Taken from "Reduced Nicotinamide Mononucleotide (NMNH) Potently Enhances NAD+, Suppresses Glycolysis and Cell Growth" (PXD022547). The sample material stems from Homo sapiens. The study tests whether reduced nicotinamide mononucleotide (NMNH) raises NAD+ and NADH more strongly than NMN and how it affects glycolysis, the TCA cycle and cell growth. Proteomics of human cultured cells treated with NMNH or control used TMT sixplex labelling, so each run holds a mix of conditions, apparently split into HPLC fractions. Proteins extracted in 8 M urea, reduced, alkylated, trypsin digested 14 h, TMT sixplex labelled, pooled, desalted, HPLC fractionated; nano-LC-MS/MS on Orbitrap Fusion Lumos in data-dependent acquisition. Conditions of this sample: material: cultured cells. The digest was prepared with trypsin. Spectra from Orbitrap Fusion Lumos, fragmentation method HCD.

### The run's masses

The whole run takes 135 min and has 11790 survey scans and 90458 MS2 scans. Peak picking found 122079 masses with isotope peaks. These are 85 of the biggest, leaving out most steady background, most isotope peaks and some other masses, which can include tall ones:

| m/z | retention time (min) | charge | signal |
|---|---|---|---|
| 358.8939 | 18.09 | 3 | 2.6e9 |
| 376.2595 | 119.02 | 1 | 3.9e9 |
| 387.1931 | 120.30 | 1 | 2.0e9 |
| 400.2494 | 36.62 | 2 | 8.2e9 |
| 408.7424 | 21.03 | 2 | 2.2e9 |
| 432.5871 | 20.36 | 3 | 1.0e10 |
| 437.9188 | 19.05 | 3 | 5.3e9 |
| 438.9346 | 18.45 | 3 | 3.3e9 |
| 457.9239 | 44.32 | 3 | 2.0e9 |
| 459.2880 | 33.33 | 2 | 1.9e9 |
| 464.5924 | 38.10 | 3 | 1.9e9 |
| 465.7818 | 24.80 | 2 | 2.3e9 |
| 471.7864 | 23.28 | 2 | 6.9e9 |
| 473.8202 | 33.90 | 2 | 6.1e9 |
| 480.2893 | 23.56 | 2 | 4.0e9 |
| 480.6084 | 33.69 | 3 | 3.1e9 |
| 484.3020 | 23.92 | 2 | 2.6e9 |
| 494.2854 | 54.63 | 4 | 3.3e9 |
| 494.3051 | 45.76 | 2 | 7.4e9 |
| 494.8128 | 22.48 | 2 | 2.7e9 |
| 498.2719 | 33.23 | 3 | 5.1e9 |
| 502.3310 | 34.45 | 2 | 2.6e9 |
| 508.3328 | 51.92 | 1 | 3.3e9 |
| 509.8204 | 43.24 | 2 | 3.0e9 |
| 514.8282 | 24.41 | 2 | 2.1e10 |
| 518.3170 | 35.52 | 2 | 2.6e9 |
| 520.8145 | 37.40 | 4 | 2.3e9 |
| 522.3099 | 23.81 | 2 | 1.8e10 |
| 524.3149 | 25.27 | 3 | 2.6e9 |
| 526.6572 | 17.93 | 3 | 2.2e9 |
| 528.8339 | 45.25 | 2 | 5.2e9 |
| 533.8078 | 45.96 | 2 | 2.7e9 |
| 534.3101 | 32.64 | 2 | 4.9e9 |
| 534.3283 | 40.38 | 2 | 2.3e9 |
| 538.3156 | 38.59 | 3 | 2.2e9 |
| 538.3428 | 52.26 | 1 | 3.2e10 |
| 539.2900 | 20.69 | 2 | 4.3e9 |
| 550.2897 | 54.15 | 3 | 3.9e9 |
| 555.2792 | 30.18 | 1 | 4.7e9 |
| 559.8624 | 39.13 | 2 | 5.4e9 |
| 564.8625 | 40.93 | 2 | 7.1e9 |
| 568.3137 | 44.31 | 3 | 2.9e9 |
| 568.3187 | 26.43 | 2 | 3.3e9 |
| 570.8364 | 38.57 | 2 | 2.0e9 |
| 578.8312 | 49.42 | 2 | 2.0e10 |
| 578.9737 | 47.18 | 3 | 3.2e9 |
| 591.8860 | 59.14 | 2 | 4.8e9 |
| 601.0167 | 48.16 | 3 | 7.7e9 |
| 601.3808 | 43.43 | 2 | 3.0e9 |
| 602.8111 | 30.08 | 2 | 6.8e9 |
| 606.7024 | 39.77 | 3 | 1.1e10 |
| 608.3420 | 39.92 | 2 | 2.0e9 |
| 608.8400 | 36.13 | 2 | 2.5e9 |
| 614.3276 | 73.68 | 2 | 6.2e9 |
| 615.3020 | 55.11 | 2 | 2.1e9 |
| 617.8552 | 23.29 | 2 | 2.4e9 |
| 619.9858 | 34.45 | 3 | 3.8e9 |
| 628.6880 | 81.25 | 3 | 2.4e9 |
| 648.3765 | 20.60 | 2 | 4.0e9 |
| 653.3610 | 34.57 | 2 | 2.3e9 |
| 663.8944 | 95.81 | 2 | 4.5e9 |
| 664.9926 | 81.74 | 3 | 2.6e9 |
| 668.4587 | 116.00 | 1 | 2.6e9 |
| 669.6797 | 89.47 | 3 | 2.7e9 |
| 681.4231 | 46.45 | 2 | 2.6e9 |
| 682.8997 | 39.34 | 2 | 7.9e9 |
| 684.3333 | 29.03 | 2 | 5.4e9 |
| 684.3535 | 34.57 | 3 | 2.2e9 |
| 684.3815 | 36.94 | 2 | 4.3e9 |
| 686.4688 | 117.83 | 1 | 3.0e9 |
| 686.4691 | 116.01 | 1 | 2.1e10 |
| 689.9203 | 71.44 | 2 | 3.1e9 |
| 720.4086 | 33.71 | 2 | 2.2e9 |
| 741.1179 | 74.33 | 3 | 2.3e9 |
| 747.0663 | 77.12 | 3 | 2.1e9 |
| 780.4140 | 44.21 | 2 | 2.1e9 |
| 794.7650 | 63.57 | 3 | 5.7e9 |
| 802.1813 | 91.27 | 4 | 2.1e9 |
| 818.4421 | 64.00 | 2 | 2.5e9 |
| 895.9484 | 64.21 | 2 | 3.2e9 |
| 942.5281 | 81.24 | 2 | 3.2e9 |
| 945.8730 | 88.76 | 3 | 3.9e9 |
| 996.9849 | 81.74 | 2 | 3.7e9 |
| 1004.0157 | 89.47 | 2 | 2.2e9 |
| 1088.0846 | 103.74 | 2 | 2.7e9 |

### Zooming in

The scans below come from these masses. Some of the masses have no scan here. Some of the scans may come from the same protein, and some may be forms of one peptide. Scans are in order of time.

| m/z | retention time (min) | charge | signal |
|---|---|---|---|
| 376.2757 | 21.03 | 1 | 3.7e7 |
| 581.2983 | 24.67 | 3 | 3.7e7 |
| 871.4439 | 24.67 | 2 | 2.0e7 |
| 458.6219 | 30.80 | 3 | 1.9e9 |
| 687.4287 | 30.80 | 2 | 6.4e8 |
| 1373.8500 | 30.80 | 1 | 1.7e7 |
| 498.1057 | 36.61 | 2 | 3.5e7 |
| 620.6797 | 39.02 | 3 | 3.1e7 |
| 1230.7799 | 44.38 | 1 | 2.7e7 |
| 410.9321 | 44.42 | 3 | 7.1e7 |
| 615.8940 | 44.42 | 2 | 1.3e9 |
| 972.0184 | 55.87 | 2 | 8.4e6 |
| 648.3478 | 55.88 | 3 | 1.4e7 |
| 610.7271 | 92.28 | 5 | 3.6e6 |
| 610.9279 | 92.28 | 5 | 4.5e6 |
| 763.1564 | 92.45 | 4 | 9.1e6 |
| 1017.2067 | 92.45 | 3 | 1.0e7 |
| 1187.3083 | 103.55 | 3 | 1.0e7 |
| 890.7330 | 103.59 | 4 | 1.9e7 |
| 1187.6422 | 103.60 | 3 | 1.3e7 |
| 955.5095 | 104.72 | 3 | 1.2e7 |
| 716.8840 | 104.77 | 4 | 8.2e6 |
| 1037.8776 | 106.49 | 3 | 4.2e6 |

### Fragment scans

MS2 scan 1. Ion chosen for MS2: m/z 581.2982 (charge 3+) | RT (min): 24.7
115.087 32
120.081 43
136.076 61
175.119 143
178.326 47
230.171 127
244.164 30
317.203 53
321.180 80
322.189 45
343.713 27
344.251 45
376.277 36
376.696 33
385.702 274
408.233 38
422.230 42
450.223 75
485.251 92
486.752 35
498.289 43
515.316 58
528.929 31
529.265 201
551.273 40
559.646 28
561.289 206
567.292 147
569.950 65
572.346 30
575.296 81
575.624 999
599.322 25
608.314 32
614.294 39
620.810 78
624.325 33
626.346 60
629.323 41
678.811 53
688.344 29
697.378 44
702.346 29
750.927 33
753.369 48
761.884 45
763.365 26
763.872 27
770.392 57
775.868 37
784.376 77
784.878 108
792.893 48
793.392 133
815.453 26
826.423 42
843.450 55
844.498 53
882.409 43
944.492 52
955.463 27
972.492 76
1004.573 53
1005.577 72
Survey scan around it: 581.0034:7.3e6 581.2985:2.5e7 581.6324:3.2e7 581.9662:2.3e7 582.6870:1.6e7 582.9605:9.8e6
First choice: [TMT6plex]-REQAEEERYFR
P(correct): 99%
Not ruled out: nothing close
Protein: ATPase inhibitor, mitochondrial (ATP5IF1, Q9UII2)
Peak labels: imm. F (120.081), imm. Y (136.076), y1 (175.119), intact tag (230.171), y4^2+ (321.180), y2 (322.189), y5-H2O^2+ (376.696), y5^2+ (385.702), b5^2+ (422.230), y6^2+ (450.223), y3 (485.251), b6^2+ (486.752), b2-NH3 (498.289), b2 (515.316), b7^2+ (551.273), prec-H2O^3+ (575.296), prec-NH3^3+ (575.624), y9^2+ (614.294), b8-NH3^2+ (620.810), y4-NH3 (624.325), b3-NH3 (626.346), b8^2+ (629.323), y10^2+ (678.811), b4-NH3 (697.378), b9-NH3^2+ (702.346), y5-NH3 (753.369), y5 (770.392), b10-NH3^2+ (775.868), a5 (815.453), b5-NH3 (826.423), b5 (843.450), y6-NH3 (882.409), b6-NH3 (955.463), b6 (972.492)

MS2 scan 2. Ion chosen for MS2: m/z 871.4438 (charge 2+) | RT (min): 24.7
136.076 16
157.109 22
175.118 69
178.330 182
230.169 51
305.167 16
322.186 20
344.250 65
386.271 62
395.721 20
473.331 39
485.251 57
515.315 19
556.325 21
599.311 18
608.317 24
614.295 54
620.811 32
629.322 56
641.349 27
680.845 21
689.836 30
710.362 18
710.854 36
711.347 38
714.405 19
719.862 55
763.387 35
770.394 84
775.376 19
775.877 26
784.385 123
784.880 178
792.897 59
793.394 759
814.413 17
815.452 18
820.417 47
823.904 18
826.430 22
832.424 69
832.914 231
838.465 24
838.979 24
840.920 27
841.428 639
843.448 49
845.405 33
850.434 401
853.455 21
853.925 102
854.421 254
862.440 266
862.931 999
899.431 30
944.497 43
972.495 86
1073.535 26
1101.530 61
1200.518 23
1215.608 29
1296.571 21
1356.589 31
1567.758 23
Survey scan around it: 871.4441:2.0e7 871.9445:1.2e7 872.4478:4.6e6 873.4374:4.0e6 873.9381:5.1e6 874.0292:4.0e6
The same neutral mass as scan 1, at another charge and at about the same time. Shared peaks include scan 1's b5, b6, b8^2+, y1, y2, y3, y5 and y9^2+.
First choice: [TMT6plex]-REQAEEERYFR
P(correct): 99%
Not ruled out: nothing close
Protein: ATPase inhibitor, mitochondrial (ATP5IF1, Q9UII2)
Peak labels: imm. Y (136.076), y1-H2O (157.109), y1 (175.118), intact tag (230.169), y2-NH3 (305.167), y2 (322.186), b1 (386.271), y3 (485.251), b2 (515.315), y9^2+ (614.295), b8-NH3^2+ (620.811), b8^2+ (629.322), y4 (641.349), b9^2+ (710.854), b4 (714.405), y5 (770.394), b10-H2O^2+ (775.376), b10-NH3^2+ (775.877), b10^2+ (784.385), b10^2+ M+1 (784.880), a5 (815.452), b5-NH3 (826.430), b5 (843.448), prec-H2O^2+ (862.440), prec-NH3^2+ (862.931), y6 (899.431), a6 (944.497), b6 (972.495), a7 (1073.535), b7 (1101.530), b10 (1567.758)

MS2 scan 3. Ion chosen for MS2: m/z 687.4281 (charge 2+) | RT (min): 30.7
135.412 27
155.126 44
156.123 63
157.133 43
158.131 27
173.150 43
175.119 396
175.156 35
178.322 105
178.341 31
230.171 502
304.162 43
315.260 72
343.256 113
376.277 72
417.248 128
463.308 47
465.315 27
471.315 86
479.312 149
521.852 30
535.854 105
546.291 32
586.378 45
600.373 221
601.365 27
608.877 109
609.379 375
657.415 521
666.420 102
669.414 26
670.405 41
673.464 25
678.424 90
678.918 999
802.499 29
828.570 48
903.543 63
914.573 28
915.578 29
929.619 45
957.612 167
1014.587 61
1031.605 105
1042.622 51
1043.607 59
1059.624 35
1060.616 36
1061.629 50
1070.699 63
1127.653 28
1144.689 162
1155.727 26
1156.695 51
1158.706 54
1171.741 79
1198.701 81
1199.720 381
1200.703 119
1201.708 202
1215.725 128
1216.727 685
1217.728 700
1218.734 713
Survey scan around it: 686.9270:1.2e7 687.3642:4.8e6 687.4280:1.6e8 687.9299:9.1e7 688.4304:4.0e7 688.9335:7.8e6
First choice: [TMT6plex]-LQK[TMT6plex]EIER
P(correct): 90%
Not ruled out: [TMT6plex]-IQK[TMT6plex]ELER 5%
Protein: ATPase inhibitor, mitochondrial (ATP5IF1, Q9UII2) (or a close relative)
Peak labels (top candidate): y1 (175.119), intact tag (230.171), y2 (304.162), a1 (315.260), b1 (343.256), y3 (417.248), b2 (471.315), b4^2+ (479.312), b5^2+ (535.854), y4 (546.291), b6^2+ (600.373), prec-H2O^2+ (678.424), prec-NH3^2+ (678.918), b3 (828.570), y5 (903.543), a4 (929.619), b4 (957.612), y6-NH3 (1014.587), y6 (1031.605), b5 (1070.699)

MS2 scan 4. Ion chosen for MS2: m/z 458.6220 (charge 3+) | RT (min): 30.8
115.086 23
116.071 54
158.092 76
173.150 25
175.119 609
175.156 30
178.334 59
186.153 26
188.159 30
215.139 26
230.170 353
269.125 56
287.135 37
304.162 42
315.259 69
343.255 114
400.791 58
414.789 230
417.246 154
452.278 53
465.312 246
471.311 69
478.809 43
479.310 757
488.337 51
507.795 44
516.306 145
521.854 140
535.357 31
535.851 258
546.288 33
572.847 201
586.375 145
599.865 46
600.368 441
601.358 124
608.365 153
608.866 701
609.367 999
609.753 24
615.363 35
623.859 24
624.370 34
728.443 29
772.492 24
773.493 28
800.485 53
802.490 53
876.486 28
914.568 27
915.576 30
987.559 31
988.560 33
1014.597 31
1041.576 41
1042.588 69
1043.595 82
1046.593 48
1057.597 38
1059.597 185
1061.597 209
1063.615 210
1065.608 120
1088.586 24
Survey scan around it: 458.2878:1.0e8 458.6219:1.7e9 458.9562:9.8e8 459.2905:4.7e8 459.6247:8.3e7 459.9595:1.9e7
Same neutral mass as scan 3, in a different charge state and at about the same time. The peaks in common include scan 3's b2, b4^2+, b5^2+, b6^2+, y1, y2, y3 and y4.
First choice: [TMT6plex]-LQK[TMT6plex]EIER
P(correct): 90%
Not ruled out: [TMT6plex]-IQK[TMT6plex]ELER 5%
Protein: ATPase inhibitor, mitochondrial (ATP5IF1, Q9UII2) (or a close relative)
Peak labels (top candidate): y1-NH3 (158.092), y1 (175.119), intact tag (230.170), y2-NH3 (287.135), y2 (304.162), a1 (315.259), b1 (343.255), b3^2+ (414.789), y3 (417.246), y5^2+ (452.278), b2 (471.311), b4^2+ (479.310), y6-NH3^2+ (507.795), y6^2+ (516.306), b5^2+ (535.851), y4 (546.288), b6^2+ (600.368), internal-QK[TMT6plex]E (615.363)

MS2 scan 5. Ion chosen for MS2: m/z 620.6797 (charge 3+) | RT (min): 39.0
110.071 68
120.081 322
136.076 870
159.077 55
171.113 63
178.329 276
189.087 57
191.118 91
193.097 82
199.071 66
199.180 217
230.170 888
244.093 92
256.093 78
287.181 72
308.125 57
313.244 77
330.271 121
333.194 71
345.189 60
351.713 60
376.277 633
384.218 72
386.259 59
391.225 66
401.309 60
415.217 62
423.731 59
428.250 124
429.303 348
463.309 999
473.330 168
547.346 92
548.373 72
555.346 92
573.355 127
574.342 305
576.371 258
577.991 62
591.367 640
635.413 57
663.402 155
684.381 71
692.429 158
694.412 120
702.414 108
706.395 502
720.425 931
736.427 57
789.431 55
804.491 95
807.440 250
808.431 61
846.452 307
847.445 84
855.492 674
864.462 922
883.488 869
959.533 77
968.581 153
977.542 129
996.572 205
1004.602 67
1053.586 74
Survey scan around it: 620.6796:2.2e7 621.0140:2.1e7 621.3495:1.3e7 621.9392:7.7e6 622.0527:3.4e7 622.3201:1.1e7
First choice: K[TMT6plex]AFSGYLGTDQSK[TMT6plex]
P(correct): 90%
Not ruled out: [TMT6plex]-KAFSGYLGTDQSK[TMT6plex] 10%
Protein: S-formylglutathione hydrolase (ESD, P10768)
Peak labels (top candidate): imm. F (120.081), imm. Y (136.076), internal-GT (159.077), internal-LG (171.113), intact tag (230.170), internal-DQ (244.093), y3-H2O^2+ (287.181), internal-SGY (308.125), a1 (330.271), y4-NH3^2+ (345.189), b5-H2O^2+ (351.713), y1 (376.277), a2 (401.309), y6-H2O^2+ (423.731), b2 (429.303), y2 (463.309), a3 (548.373), y3-H2O (573.355), y3-NH3 (574.342), b3 (576.371), y3 (591.367), b4 (663.402), a5 (692.429), b5-H2O (702.414), y4 (706.395), b5 (720.425), y5-H2O (789.431), y5 (807.440), y6-H2O (846.452), a6 (855.492), y6 (864.462), b6 (883.488), y7-H2O (959.533), a7 (968.581), y7 (977.542), b7 (996.572), b8 (1053.586)

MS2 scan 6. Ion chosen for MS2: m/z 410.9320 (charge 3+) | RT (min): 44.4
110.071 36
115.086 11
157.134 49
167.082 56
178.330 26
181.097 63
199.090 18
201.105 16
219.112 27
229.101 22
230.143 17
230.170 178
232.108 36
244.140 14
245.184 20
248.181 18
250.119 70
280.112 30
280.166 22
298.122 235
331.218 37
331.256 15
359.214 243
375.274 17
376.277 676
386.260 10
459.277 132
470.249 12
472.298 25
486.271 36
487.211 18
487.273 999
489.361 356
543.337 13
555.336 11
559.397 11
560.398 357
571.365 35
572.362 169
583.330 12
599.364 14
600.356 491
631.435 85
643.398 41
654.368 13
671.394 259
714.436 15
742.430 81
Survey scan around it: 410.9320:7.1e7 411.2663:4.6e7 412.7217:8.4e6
First choice: [TMT6plex]-EQLAALK[TMT6plex]
P(correct): 99%
Not ruled out: nothing close
Protein: ATPase inhibitor, mitochondrial (ATP5IF1, Q9UII2)
Peak labels: intact tag (230.170), y2^2+ (245.184), a1 (331.218), b1 (359.214), y1 (376.277), a2 (459.277), b2-NH3 (470.249), b2 (487.273), y2 (489.361), y3 (560.398), a3 (572.362), b3-NH3 (583.330), b3 (600.356), y4 (631.435), a4 (643.398), b4-NH3 (654.368), b4 (671.394), a5 (714.436), b5 (742.430)

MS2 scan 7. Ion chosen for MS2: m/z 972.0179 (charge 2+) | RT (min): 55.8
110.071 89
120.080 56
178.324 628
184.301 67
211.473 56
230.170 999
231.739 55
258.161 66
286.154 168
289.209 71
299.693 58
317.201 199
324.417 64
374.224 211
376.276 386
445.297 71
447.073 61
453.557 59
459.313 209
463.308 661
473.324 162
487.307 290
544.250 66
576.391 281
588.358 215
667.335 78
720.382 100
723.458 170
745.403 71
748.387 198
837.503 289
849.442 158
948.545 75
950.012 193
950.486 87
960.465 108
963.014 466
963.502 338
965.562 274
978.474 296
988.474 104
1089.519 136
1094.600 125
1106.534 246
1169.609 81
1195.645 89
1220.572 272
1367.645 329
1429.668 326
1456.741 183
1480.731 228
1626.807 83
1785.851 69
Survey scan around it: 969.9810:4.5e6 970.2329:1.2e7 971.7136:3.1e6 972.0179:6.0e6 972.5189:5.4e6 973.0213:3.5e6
First choice: [TMT6plex]-SGLTC[Carbamidomethyl]TEQNFISK[TMT6plex]
P(correct): 99%
Not ruled out: nothing close
Protein: S-formylglutathione hydrolase (ESD, P10768)
Peak labels: imm. F (120.080), intact tag (230.170), a1 (289.209), b1 (317.201), b2 (374.224), y1 (376.276), y2-H2O (445.297), a3 (459.313), y2 (463.308), b3 (487.307), y3 (576.391), b4 (588.358), y4 (723.458), b5 (748.387), y5 (837.503), b6 (849.442), y6-NH3 (948.545), a7 (950.486), b7-H2O (960.465), prec-H2O^2+ (963.014), prec-NH3^2+ (963.502), y6 (965.562), b7 (978.474), b8-NH3 (1089.519), y7 (1094.600), b8 (1106.534), y8 (1195.645), b9 (1220.572), b10 (1367.645), y10 (1456.741), b11 (1480.731)

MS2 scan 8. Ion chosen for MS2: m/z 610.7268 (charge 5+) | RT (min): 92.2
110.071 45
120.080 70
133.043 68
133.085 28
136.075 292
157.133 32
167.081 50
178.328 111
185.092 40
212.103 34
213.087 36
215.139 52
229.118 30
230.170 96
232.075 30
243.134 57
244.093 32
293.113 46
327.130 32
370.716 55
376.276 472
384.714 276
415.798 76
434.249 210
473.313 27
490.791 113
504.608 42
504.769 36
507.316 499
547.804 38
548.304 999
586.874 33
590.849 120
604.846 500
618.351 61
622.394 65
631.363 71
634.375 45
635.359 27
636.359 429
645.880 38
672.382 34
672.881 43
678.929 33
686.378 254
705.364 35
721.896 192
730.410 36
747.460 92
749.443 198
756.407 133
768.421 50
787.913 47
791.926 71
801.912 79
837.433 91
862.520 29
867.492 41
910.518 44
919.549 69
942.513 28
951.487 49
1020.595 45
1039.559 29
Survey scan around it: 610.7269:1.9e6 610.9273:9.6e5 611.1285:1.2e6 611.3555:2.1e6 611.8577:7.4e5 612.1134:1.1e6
First choice: [TMT6plex]-AATTGHVIDIYAC[Carbamidomethyl]ALDQTGLLEMK[TMT6plex]
P(correct): 99%
Not ruled out: nothing close
Protein: Protein transport protein Sec23A (SEC23A, Q15436)
Peak labels: imm. H (110.071), imm. C(cam) (133.043), imm. Y (136.075), internal-LE-CO (215.139), internal-ID (229.118), intact tag (230.170), internal-AC[Carbamidomethyl] (232.075), internal-LE (243.134), internal-DQ (244.093), y1 (376.276), b6^2+ (384.714), b7^2+ (434.249), b8^2+ (490.791), y2 (507.316), b9^2+ (548.304), b10^2+ (604.846), y3-H2O (618.351), b5 (631.363), y3 (636.359), b11^2+ (686.378), b12^2+ (721.896), y4 (749.443), b6 (768.421), b13^2+ (801.912), b14^2+ (837.433), y5 (862.520), b7 (867.492), y6 (919.549), b16^2+ (951.487), y7 (1020.595)

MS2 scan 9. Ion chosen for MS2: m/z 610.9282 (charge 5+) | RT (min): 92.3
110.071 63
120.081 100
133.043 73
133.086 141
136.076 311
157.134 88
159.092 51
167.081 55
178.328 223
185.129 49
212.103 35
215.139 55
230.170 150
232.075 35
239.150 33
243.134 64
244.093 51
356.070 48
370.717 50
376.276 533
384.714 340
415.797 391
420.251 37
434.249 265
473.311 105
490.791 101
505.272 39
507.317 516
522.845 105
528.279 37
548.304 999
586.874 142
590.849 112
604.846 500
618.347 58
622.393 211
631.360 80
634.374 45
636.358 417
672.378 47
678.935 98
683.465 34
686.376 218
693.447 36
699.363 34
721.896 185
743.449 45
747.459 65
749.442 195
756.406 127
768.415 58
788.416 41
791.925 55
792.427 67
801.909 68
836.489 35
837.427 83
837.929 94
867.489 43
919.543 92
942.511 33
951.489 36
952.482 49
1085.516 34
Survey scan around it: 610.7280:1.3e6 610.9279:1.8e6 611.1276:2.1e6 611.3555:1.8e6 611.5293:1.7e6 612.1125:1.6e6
First choice: [TMT6plex]-AATTGHVIDIYAC[Carbamidomethyl]ALDQTGLLEMK[TMT6plex] via the M+1 peak
P(correct): 99%
Not ruled out: nothing close
Protein: Protein transport protein Sec23A (SEC23A, Q15436)
Peak labels: imm. H (110.071), imm. C(cam) (133.043), imm. Y (136.076), internal-AL-CO (157.134), internal-AL (185.129), internal-LE-CO (215.139), intact tag (230.170), internal-AC[Carbamidomethyl] (232.075), internal-LE (243.134), internal-DQ (244.093), y1 (376.276), b6^2+ (384.714), b7^2+ (434.249), b8^2+ (490.791), y2 (507.317), b9^2+ (548.304), b10^2+ (604.846), y3-H2O (618.347), b5 (631.360), y3 (636.358), b11^2+ (686.376), b12^2+ (721.896), y4 (749.442), b6 (768.415), b13^2+ (801.909), b14^2+ (837.427), b14^2+ M+1 (837.929), b7 (867.489), y6 (919.543), b16^2+ (951.489)

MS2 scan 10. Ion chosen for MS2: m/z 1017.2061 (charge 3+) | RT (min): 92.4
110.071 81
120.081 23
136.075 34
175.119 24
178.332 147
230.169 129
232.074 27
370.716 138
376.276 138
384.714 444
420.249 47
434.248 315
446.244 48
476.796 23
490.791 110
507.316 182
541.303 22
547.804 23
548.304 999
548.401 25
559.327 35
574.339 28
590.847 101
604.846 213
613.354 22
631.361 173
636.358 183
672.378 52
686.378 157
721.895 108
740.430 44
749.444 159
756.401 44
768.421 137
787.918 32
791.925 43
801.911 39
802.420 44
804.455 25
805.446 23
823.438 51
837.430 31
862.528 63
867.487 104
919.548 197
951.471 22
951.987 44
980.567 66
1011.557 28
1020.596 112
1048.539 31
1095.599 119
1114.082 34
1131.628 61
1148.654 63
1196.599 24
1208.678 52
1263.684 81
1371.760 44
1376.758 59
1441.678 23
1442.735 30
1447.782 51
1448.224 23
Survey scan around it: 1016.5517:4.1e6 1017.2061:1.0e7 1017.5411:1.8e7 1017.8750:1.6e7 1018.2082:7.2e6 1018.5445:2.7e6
The same neutral mass as scan 8, in a different charge state and at about the same time. The peaks in common include that scan's b14^2+, y1, y2, y3, y4, y5, y6 and y7.
First choice: [TMT6plex]-AATTGHVIDIYAC[Carbamidomethyl]ALDQTGLLEMK[TMT6plex]
P(correct): 99%
Not ruled out: nothing close
Protein: Protein transport protein Sec23A (SEC23A, Q15436)
Peak labels: imm. H (110.071), imm. Y (136.075), intact tag (230.169), internal-AC[Carbamidomethyl] (232.074), y1 (376.276), b6^2+ (384.714), b7^2+ (434.248), b8^2+ (490.791), y2 (507.316), b9^2+ (548.304), b4 (574.339), b10^2+ (604.846), b5-H2O (613.354), b5 (631.361), y3 (636.358), b11^2+ (686.378), b12^2+ (721.895), a6 (740.430), y4 (749.444), b6 (768.421), b13^2+ (801.911), b13^2+ M+1 (802.420), b14^2+ (837.430), y5 (862.528), b7 (867.487), y6 (919.548), b8 (980.567), y7 (1020.596), b9 (1095.599), y8-NH3 (1131.628), y8 (1148.654), b10 (1208.678), y9 (1263.684), y10 (1376.758)

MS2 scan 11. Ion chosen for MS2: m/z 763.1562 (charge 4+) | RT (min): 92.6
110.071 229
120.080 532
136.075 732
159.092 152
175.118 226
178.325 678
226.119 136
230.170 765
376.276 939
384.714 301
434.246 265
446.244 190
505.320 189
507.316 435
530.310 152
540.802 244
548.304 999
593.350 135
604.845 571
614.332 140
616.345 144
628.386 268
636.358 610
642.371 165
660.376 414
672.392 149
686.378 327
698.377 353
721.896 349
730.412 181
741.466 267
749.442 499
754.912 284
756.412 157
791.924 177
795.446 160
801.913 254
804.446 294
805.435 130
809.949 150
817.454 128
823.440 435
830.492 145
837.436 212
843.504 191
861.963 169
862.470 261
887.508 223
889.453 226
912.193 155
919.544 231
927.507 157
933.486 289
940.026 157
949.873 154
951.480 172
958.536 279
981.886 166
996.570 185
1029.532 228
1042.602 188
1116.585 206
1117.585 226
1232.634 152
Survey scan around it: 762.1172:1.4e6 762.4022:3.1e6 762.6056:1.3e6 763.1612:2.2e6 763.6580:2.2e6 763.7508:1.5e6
The same neutral mass as scan 10, at another charge and at about the same time. Shared peaks include that scan's b12^2+, b13^2+, b14^2+, y1, y2, y3, y4 and y6.
First choice: [TMT6plex]-AATTGHVIDIYAC[Carbamidomethyl]ALDQTGLLEMK[TMT6plex]
P(correct): 99%
Not ruled out: nothing close
Protein: Protein transport protein Sec23A (SEC23A, Q15436)
Peak labels: imm. H (110.071), imm. Y (136.075), intact tag (230.170), y1 (376.276), b6^2+ (384.714), b7^2+ (434.246), y2 (507.316), b9^2+ (548.304), b10^2+ (604.845), y3 (636.358), b11^2+ (686.378), b12^2+ (721.896), y4 (749.442), b13^2+ (801.913), b14^2+ (837.436), y6 (919.544), b16^2+ (951.480)

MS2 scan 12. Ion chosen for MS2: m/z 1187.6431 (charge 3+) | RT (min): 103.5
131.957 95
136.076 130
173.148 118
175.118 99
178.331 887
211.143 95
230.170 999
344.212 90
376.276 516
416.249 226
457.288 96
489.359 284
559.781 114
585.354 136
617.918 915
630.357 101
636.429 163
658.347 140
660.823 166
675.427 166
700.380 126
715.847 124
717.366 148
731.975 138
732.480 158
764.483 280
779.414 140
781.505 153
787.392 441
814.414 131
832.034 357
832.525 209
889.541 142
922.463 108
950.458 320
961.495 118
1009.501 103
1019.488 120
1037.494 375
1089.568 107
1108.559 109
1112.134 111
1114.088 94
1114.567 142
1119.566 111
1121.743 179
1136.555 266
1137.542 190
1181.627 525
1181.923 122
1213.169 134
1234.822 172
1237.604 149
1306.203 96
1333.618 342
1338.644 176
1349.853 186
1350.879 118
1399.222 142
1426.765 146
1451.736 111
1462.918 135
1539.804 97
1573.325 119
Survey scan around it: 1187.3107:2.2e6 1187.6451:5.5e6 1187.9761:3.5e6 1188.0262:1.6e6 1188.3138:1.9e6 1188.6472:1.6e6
First choice: [TMT6plex]-WGGQEYSVTTLSEDDTVLDLK[TMT6plex]QFLK[TMT6plex] via the M+1 peak
P(correct): 99%
Not ruled out: nothing close
Protein: Ubiquitin-like domain-containing CTD phosphatase 1 (UBLCP1, Q8WVY7)
Peak labels: imm. Y (136.076), intact tag (230.170), y1 (376.276), b1 (416.249), y2 (489.359), y6^2+ (617.918), a4 (630.357), y3 (636.429), b4 (658.347), y7^2+ (675.427), y8^2+ (731.975), y8^2+ M+1 (732.480), y4 (764.483), y9^2+ (781.505), b5 (787.392), y10^2+ (832.034), y11^2+ (889.541), a6 (922.463), b6 (950.458), b7-H2O (1019.488), b7 (1037.494), a8 (1108.559), y5 (1121.743), b8 (1136.555), prec-NH3^3+ (1181.627), y6 (1234.822), b9 (1237.604), b10 (1338.644), y7 (1349.853), b11 (1451.736), y8 (1462.918)

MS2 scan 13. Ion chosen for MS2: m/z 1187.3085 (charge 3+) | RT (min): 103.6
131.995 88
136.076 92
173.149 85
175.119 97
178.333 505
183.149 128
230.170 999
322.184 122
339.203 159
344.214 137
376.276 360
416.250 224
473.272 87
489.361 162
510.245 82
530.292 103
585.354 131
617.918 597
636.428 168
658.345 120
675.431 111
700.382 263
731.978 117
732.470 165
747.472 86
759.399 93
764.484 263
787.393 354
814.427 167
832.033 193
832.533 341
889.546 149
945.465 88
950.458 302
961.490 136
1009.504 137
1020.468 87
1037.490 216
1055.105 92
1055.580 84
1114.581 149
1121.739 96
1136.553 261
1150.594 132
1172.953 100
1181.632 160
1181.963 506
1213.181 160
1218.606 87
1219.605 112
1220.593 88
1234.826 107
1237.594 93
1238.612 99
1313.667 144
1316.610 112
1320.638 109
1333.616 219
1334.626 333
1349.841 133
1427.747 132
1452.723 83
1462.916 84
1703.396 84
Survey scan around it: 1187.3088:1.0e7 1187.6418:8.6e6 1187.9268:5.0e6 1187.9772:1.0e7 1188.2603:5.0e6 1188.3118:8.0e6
First choice: [TMT6plex]-WGGQEYSVTTLSEDDTVLDLK[TMT6plex]QFLK[TMT6plex]
P(correct): 99%
Not ruled out: nothing close
Protein: Ubiquitin-like domain-containing CTD phosphatase 1 (UBLCP1, Q8WVY7)
Peak labels: imm. Y (136.076), intact tag (230.170), y1 (376.276), b1 (416.250), b2 (473.272), y2 (489.361), b3 (530.292), y6^2+ (617.918), y3 (636.428), b4 (658.345), y7^2+ (675.431), y8^2+ (731.978), y4-NH3 (747.472), a5 (759.399), y4 (764.484), b5 (787.393), y10^2+ (832.033), y10^2+ M+1 (832.533), y11^2+ (889.546), b6 (950.458), b7-NH3 (1020.468), b7 (1037.490), y14^2+ (1055.105), y5 (1121.739), b8 (1136.553), prec-NH3^3+ (1181.632), prec-NH3^3+ M+1 (1181.963), b9-H2O (1219.605), b9-NH3 (1220.593), y6 (1234.826), b9 (1237.594), b10-H2O (1320.638), y7 (1349.841), y8 (1462.916)
Further peaks fit a co-eluting peptide: [TMT6plex]-NLQDNFQEDPIQMSMIIYSC[Carbamidomethyl]LK[TMT6plex]EER, charge 3, m/z 1187.26; its peaks: y1 (175.119), b3 (585.354), b4 (700.382), b5 (814.427), b6 (961.490), y8 (1313.667), b9 (1333.616)

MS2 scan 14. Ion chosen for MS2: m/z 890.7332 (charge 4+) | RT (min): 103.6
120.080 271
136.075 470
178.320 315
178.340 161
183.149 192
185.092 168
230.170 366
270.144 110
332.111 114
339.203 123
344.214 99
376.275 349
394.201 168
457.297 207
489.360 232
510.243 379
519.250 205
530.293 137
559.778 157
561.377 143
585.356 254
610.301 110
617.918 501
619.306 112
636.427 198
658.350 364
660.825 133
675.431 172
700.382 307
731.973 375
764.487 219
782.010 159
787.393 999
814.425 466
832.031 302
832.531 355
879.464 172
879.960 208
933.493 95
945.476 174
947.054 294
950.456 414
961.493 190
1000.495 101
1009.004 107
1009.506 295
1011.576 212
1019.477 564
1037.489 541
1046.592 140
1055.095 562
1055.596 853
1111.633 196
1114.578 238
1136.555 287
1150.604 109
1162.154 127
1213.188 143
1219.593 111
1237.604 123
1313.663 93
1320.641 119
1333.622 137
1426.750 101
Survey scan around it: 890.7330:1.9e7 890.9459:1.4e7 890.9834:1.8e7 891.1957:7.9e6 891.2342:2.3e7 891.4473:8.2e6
Same neutral mass as scan 13, in a different charge state and at about the same time. Shared peaks include scan 13's y2, y3, y4, y6^2+, y7^2+, y8^2+, y10^2+ and y14^2+.
First choice: [TMT6plex]-WGGQEYSVTTLSEDDTVLDLK[TMT6plex]QFLK[TMT6plex]
P(correct): 98%
Not ruled out: nothing close
Protein: Ubiquitin-like domain-containing CTD phosphatase 1 (UBLCP1, Q8WVY7)
Peak labels: imm. F (120.080), imm. Y (136.075), intact tag (230.170), internal-SED (332.111), y1 (376.275), y2 (489.360), b3 (530.293), y5^2+ (561.377), y6^2+ (617.918), y3 (636.427), b4 (658.350), y7^2+ (675.431), y8^2+ (731.973), y4 (764.487), b5 (787.393), y10^2+ (832.031), y10^2+ M+1 (832.531), y12^2+ (947.054), b6 (950.456), y13^2+ (1011.576), b7-H2O (1019.477), b7 (1037.489), y14^2+ (1055.095), y14^2+ M+1 (1055.596), y15^2+ (1111.633), b8 (1136.555), y16^2+ (1162.154), b9-H2O (1219.593), b9 (1237.604), b10-H2O (1320.641)
Further peaks fit a co-eluting peptide: [TMT6plex]-NLQDNFQEDPIQMSMIIYSC[Carbamidomethyl]LK[TMT6plex]EER, charge 4, m/z 890.70; its peaks: b2 (457.297), b3 (585.356), b4 (700.382), b5 (814.425), b6 (961.493), y7 (1150.604), y8 (1313.663), b9 (1333.622), y9 (1426.750)

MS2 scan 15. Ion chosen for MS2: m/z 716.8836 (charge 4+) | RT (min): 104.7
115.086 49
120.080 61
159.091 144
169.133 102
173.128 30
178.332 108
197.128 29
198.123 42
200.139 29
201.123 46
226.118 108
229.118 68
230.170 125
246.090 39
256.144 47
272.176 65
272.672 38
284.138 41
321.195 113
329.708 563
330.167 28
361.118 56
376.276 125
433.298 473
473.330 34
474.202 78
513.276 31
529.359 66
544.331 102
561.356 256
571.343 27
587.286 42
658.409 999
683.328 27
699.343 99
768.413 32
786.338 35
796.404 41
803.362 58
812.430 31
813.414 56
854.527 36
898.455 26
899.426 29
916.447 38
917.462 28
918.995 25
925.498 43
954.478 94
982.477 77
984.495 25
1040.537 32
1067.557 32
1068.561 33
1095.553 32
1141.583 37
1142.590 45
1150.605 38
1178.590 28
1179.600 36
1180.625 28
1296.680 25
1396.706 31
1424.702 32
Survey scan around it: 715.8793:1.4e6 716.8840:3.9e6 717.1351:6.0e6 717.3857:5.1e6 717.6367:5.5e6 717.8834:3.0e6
First choice: IDMNLTDLLGELQRDPWPVPQGK[TMT6plex]
P(correct): 90%
Not ruled out: nothing close
Protein: Protein transport protein Sec23A (SEC23A, Q15436)
Peak labels: imm. W (159.091), internal-PV-CO (169.133), internal-PV (197.128), internal-PQ-CO (198.123), a2 (201.123), internal-PQ (226.118), b2 (229.118), intact tag (230.170), internal-MN (246.090), internal-PW-CO (256.144), y3-NH3^2+ (272.672), internal-PW (284.138), y4-NH3^2+ (321.195), y4^2+ (329.708), internal-LTD (330.167), internal-DMN (361.118), y1 (376.276), y2 (433.298), b4 (474.202), internal-LQRD (513.276), y3-NH3 (544.331), y3 (561.356), b5 (587.286), y4 (658.409), b7-NH3 (786.338), b7 (803.362), y6 (854.527), b8-NH3 (899.426), b8 (916.447), b19-NH3^2+ (1095.553)

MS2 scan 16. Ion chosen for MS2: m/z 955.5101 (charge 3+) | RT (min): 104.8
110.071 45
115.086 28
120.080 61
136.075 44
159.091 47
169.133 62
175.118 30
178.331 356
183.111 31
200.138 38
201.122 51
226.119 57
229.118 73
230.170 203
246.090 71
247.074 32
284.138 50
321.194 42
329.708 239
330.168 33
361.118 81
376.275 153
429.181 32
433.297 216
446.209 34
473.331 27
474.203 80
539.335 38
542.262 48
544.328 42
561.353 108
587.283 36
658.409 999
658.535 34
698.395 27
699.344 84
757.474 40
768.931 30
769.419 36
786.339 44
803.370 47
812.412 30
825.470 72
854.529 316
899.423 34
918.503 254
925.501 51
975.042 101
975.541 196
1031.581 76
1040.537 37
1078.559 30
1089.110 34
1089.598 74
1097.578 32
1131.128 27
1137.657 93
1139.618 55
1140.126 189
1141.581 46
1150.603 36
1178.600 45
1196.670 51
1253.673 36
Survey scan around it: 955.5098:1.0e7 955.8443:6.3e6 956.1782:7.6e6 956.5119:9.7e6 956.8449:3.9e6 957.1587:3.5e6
Same neutral mass as scan 15, in a different charge state and at about the same time. The peaks in common include scan 15's b5, b7, y1, y2, y3, y4, y4^2+ and y6.
First choice: IDMNLTDLLGELQRDPWPVPQGK[TMT6plex]
P(correct): 99%
Not ruled out: nothing close
Protein: Protein transport protein Sec23A (SEC23A, Q15436)
Peak labels: imm. W (159.091), a2 (201.122), internal-PQ (226.119), b2 (229.118), intact tag (230.170), internal-MN (246.090), internal-DM (247.074), internal-PW (284.138), y4-NH3^2+ (321.194), y4^2+ (329.708), internal-LTD (330.168), internal-DMN (361.118), y1 (376.275), y2 (433.297), a4 (446.209), b4 (474.203), y3-NH3 (544.328), y3 (561.353), b5 (587.283), y4 (658.409), y5 (757.474), y11^2+ (768.931), b7-NH3 (786.339), b7 (803.370), y12^2+ (825.470), y6 (854.529), b8-NH3 (899.423), y14^2+ (918.503), y15^2+ (975.042), y15^2+ M+1 (975.541), y16^2+ (1031.581), y17^2+ (1089.110), y8 (1137.657), y18^2+ (1139.618)

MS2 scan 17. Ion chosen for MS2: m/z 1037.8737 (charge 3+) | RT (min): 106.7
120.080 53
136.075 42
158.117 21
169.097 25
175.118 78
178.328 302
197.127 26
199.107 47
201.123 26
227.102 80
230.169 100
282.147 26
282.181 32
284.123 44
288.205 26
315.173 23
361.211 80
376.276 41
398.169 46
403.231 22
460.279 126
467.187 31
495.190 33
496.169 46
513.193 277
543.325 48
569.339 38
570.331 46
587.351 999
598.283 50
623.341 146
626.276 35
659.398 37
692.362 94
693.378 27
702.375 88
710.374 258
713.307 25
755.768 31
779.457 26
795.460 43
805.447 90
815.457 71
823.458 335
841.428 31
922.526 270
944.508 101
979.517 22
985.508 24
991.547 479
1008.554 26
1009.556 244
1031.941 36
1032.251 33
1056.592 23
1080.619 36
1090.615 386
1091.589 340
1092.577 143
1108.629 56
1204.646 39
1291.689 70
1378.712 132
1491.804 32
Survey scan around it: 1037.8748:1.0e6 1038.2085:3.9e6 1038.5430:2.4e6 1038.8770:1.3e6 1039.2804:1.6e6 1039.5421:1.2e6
First choice: [TMT6plex]-MVYSLVSVPEGNDISSIFELDPTTLR
P(correct): 99%
Not ruled out: nothing close
Protein: Inositol 1,4,5-trisphosphate-gated calcium channel ITPR1 (ITPR1, Q14643)
Peak labels: imm. F (120.080), imm. Y (136.075), y1 (175.118), internal-VP (197.127), internal-PT (199.107), internal-SL (201.123), internal-PE (227.102), intact tag (230.169), internal-PEG (284.123), y2 (288.205), b1 (361.211), internal-PEGN (398.169), b2 (460.279), internal-PEGND (513.193), y5-H2O (569.339), y5-NH3 (570.331), y5 (587.351), b3 (623.341), internal-PEGNDI (626.276), b4-H2O (692.362), y6 (702.375), b4 (710.374), a5 (795.460), b5-H2O (805.447), y7 (815.457), b5 (823.458), b6 (922.526), y8 (944.508), b7-H2O (991.547), b7 (1009.556), b8-H2O (1090.615), b8 (1108.629), y10 (1204.646), y11 (1291.689), y12 (1378.712), y13 (1491.804)

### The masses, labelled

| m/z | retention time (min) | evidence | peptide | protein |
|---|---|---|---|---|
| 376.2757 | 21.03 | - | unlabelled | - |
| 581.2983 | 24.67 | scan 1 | [TMT6plex]-REQAEEERYFR | ATP5IF1 |
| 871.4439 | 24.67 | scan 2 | [TMT6plex]-REQAEEERYFR | ATP5IF1 |
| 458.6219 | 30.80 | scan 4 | [TMT6plex]-LQK[TMT6plex]EIER | ATP5IF1 (or a close relative) |
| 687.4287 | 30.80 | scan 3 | [TMT6plex]-LQK[TMT6plex]EIER | ATP5IF1 (or a close relative) |
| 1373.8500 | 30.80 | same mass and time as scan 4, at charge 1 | [TMT6plex]-LQK[TMT6plex]EIER | ATP5IF1 (or a close relative) |
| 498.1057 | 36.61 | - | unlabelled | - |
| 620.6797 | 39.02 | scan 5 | K[TMT6plex]AFSGYLGTDQSK[TMT6plex] (site uncertain) | ESD |
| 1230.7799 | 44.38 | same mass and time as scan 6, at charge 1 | [TMT6plex]-EQLAALK[TMT6plex] | ATP5IF1 |
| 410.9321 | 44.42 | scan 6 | [TMT6plex]-EQLAALK[TMT6plex] | ATP5IF1 |
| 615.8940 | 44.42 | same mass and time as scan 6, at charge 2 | [TMT6plex]-EQLAALK[TMT6plex] | ATP5IF1 |
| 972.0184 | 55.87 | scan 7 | [TMT6plex]-SGLTC[Carbamidomethyl]TEQNFISK[TMT6plex] | ESD |
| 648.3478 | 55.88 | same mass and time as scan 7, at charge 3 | [TMT6plex]-SGLTC[Carbamidomethyl]TEQNFISK[TMT6plex] | ESD |
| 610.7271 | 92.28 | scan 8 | [TMT6plex]-AATTGHVIDIYAC[Carbamidomethyl]ALDQTGLLEMK[TMT6plex] | SEC23A |
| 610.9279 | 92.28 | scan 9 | [TMT6plex]-AATTGHVIDIYAC[Carbamidomethyl]ALDQTGLLEMK[TMT6plex] via the M+1 peak | SEC23A |
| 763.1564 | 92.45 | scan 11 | [TMT6plex]-AATTGHVIDIYAC[Carbamidomethyl]ALDQTGLLEMK[TMT6plex] | SEC23A |
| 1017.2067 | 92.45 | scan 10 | [TMT6plex]-AATTGHVIDIYAC[Carbamidomethyl]ALDQTGLLEMK[TMT6plex] | SEC23A |
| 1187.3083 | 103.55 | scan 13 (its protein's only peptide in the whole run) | [TMT6plex]-WGGQEYSVTTLSEDDTVLDLK[TMT6plex]QFLK[TMT6plex] | UBLCP1 (rests on one peptide) |
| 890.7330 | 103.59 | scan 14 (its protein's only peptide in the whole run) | [TMT6plex]-WGGQEYSVTTLSEDDTVLDLK[TMT6plex]QFLK[TMT6plex] | UBLCP1 (rests on one peptide) |
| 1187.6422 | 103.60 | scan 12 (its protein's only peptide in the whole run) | [TMT6plex]-WGGQEYSVTTLSEDDTVLDLK[TMT6plex]QFLK[TMT6plex] via the M+1 peak | UBLCP1 (rests on one peptide) |
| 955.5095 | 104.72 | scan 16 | IDMNLTDLLGELQRDPWPVPQGK[TMT6plex] | SEC23A |
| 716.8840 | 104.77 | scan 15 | IDMNLTDLLGELQRDPWPVPQGK[TMT6plex] | SEC23A |
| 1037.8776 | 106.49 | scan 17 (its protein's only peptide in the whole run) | [TMT6plex]-MVYSLVSVPEGNDISSIFELDPTTLR | ITPR1 (rests on one peptide) |

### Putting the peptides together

- Scans 1, 2, 3, 4 and 6: 3 peptides of ATPase inhibitor, mitochondrial (ATP5IF1, Q9UII2). These scans cover residues 50-60, 65-71 and 88-94 of its 106 residues. 1 of the peptides could also come from a close relative.
- Scans 5 and 7: 2 peptides of S-formylglutathione hydrolase (ESD, P10768). These scans cover residues 52-64 and 186-198 of its 282 residues.
- Scans 8, 9, 10, 11, 15 and 16: 2 peptides of Protein transport protein Sec23A (SEC23A, Q15436). These scans cover residues 236-258 and 338-361 of its 765 residues.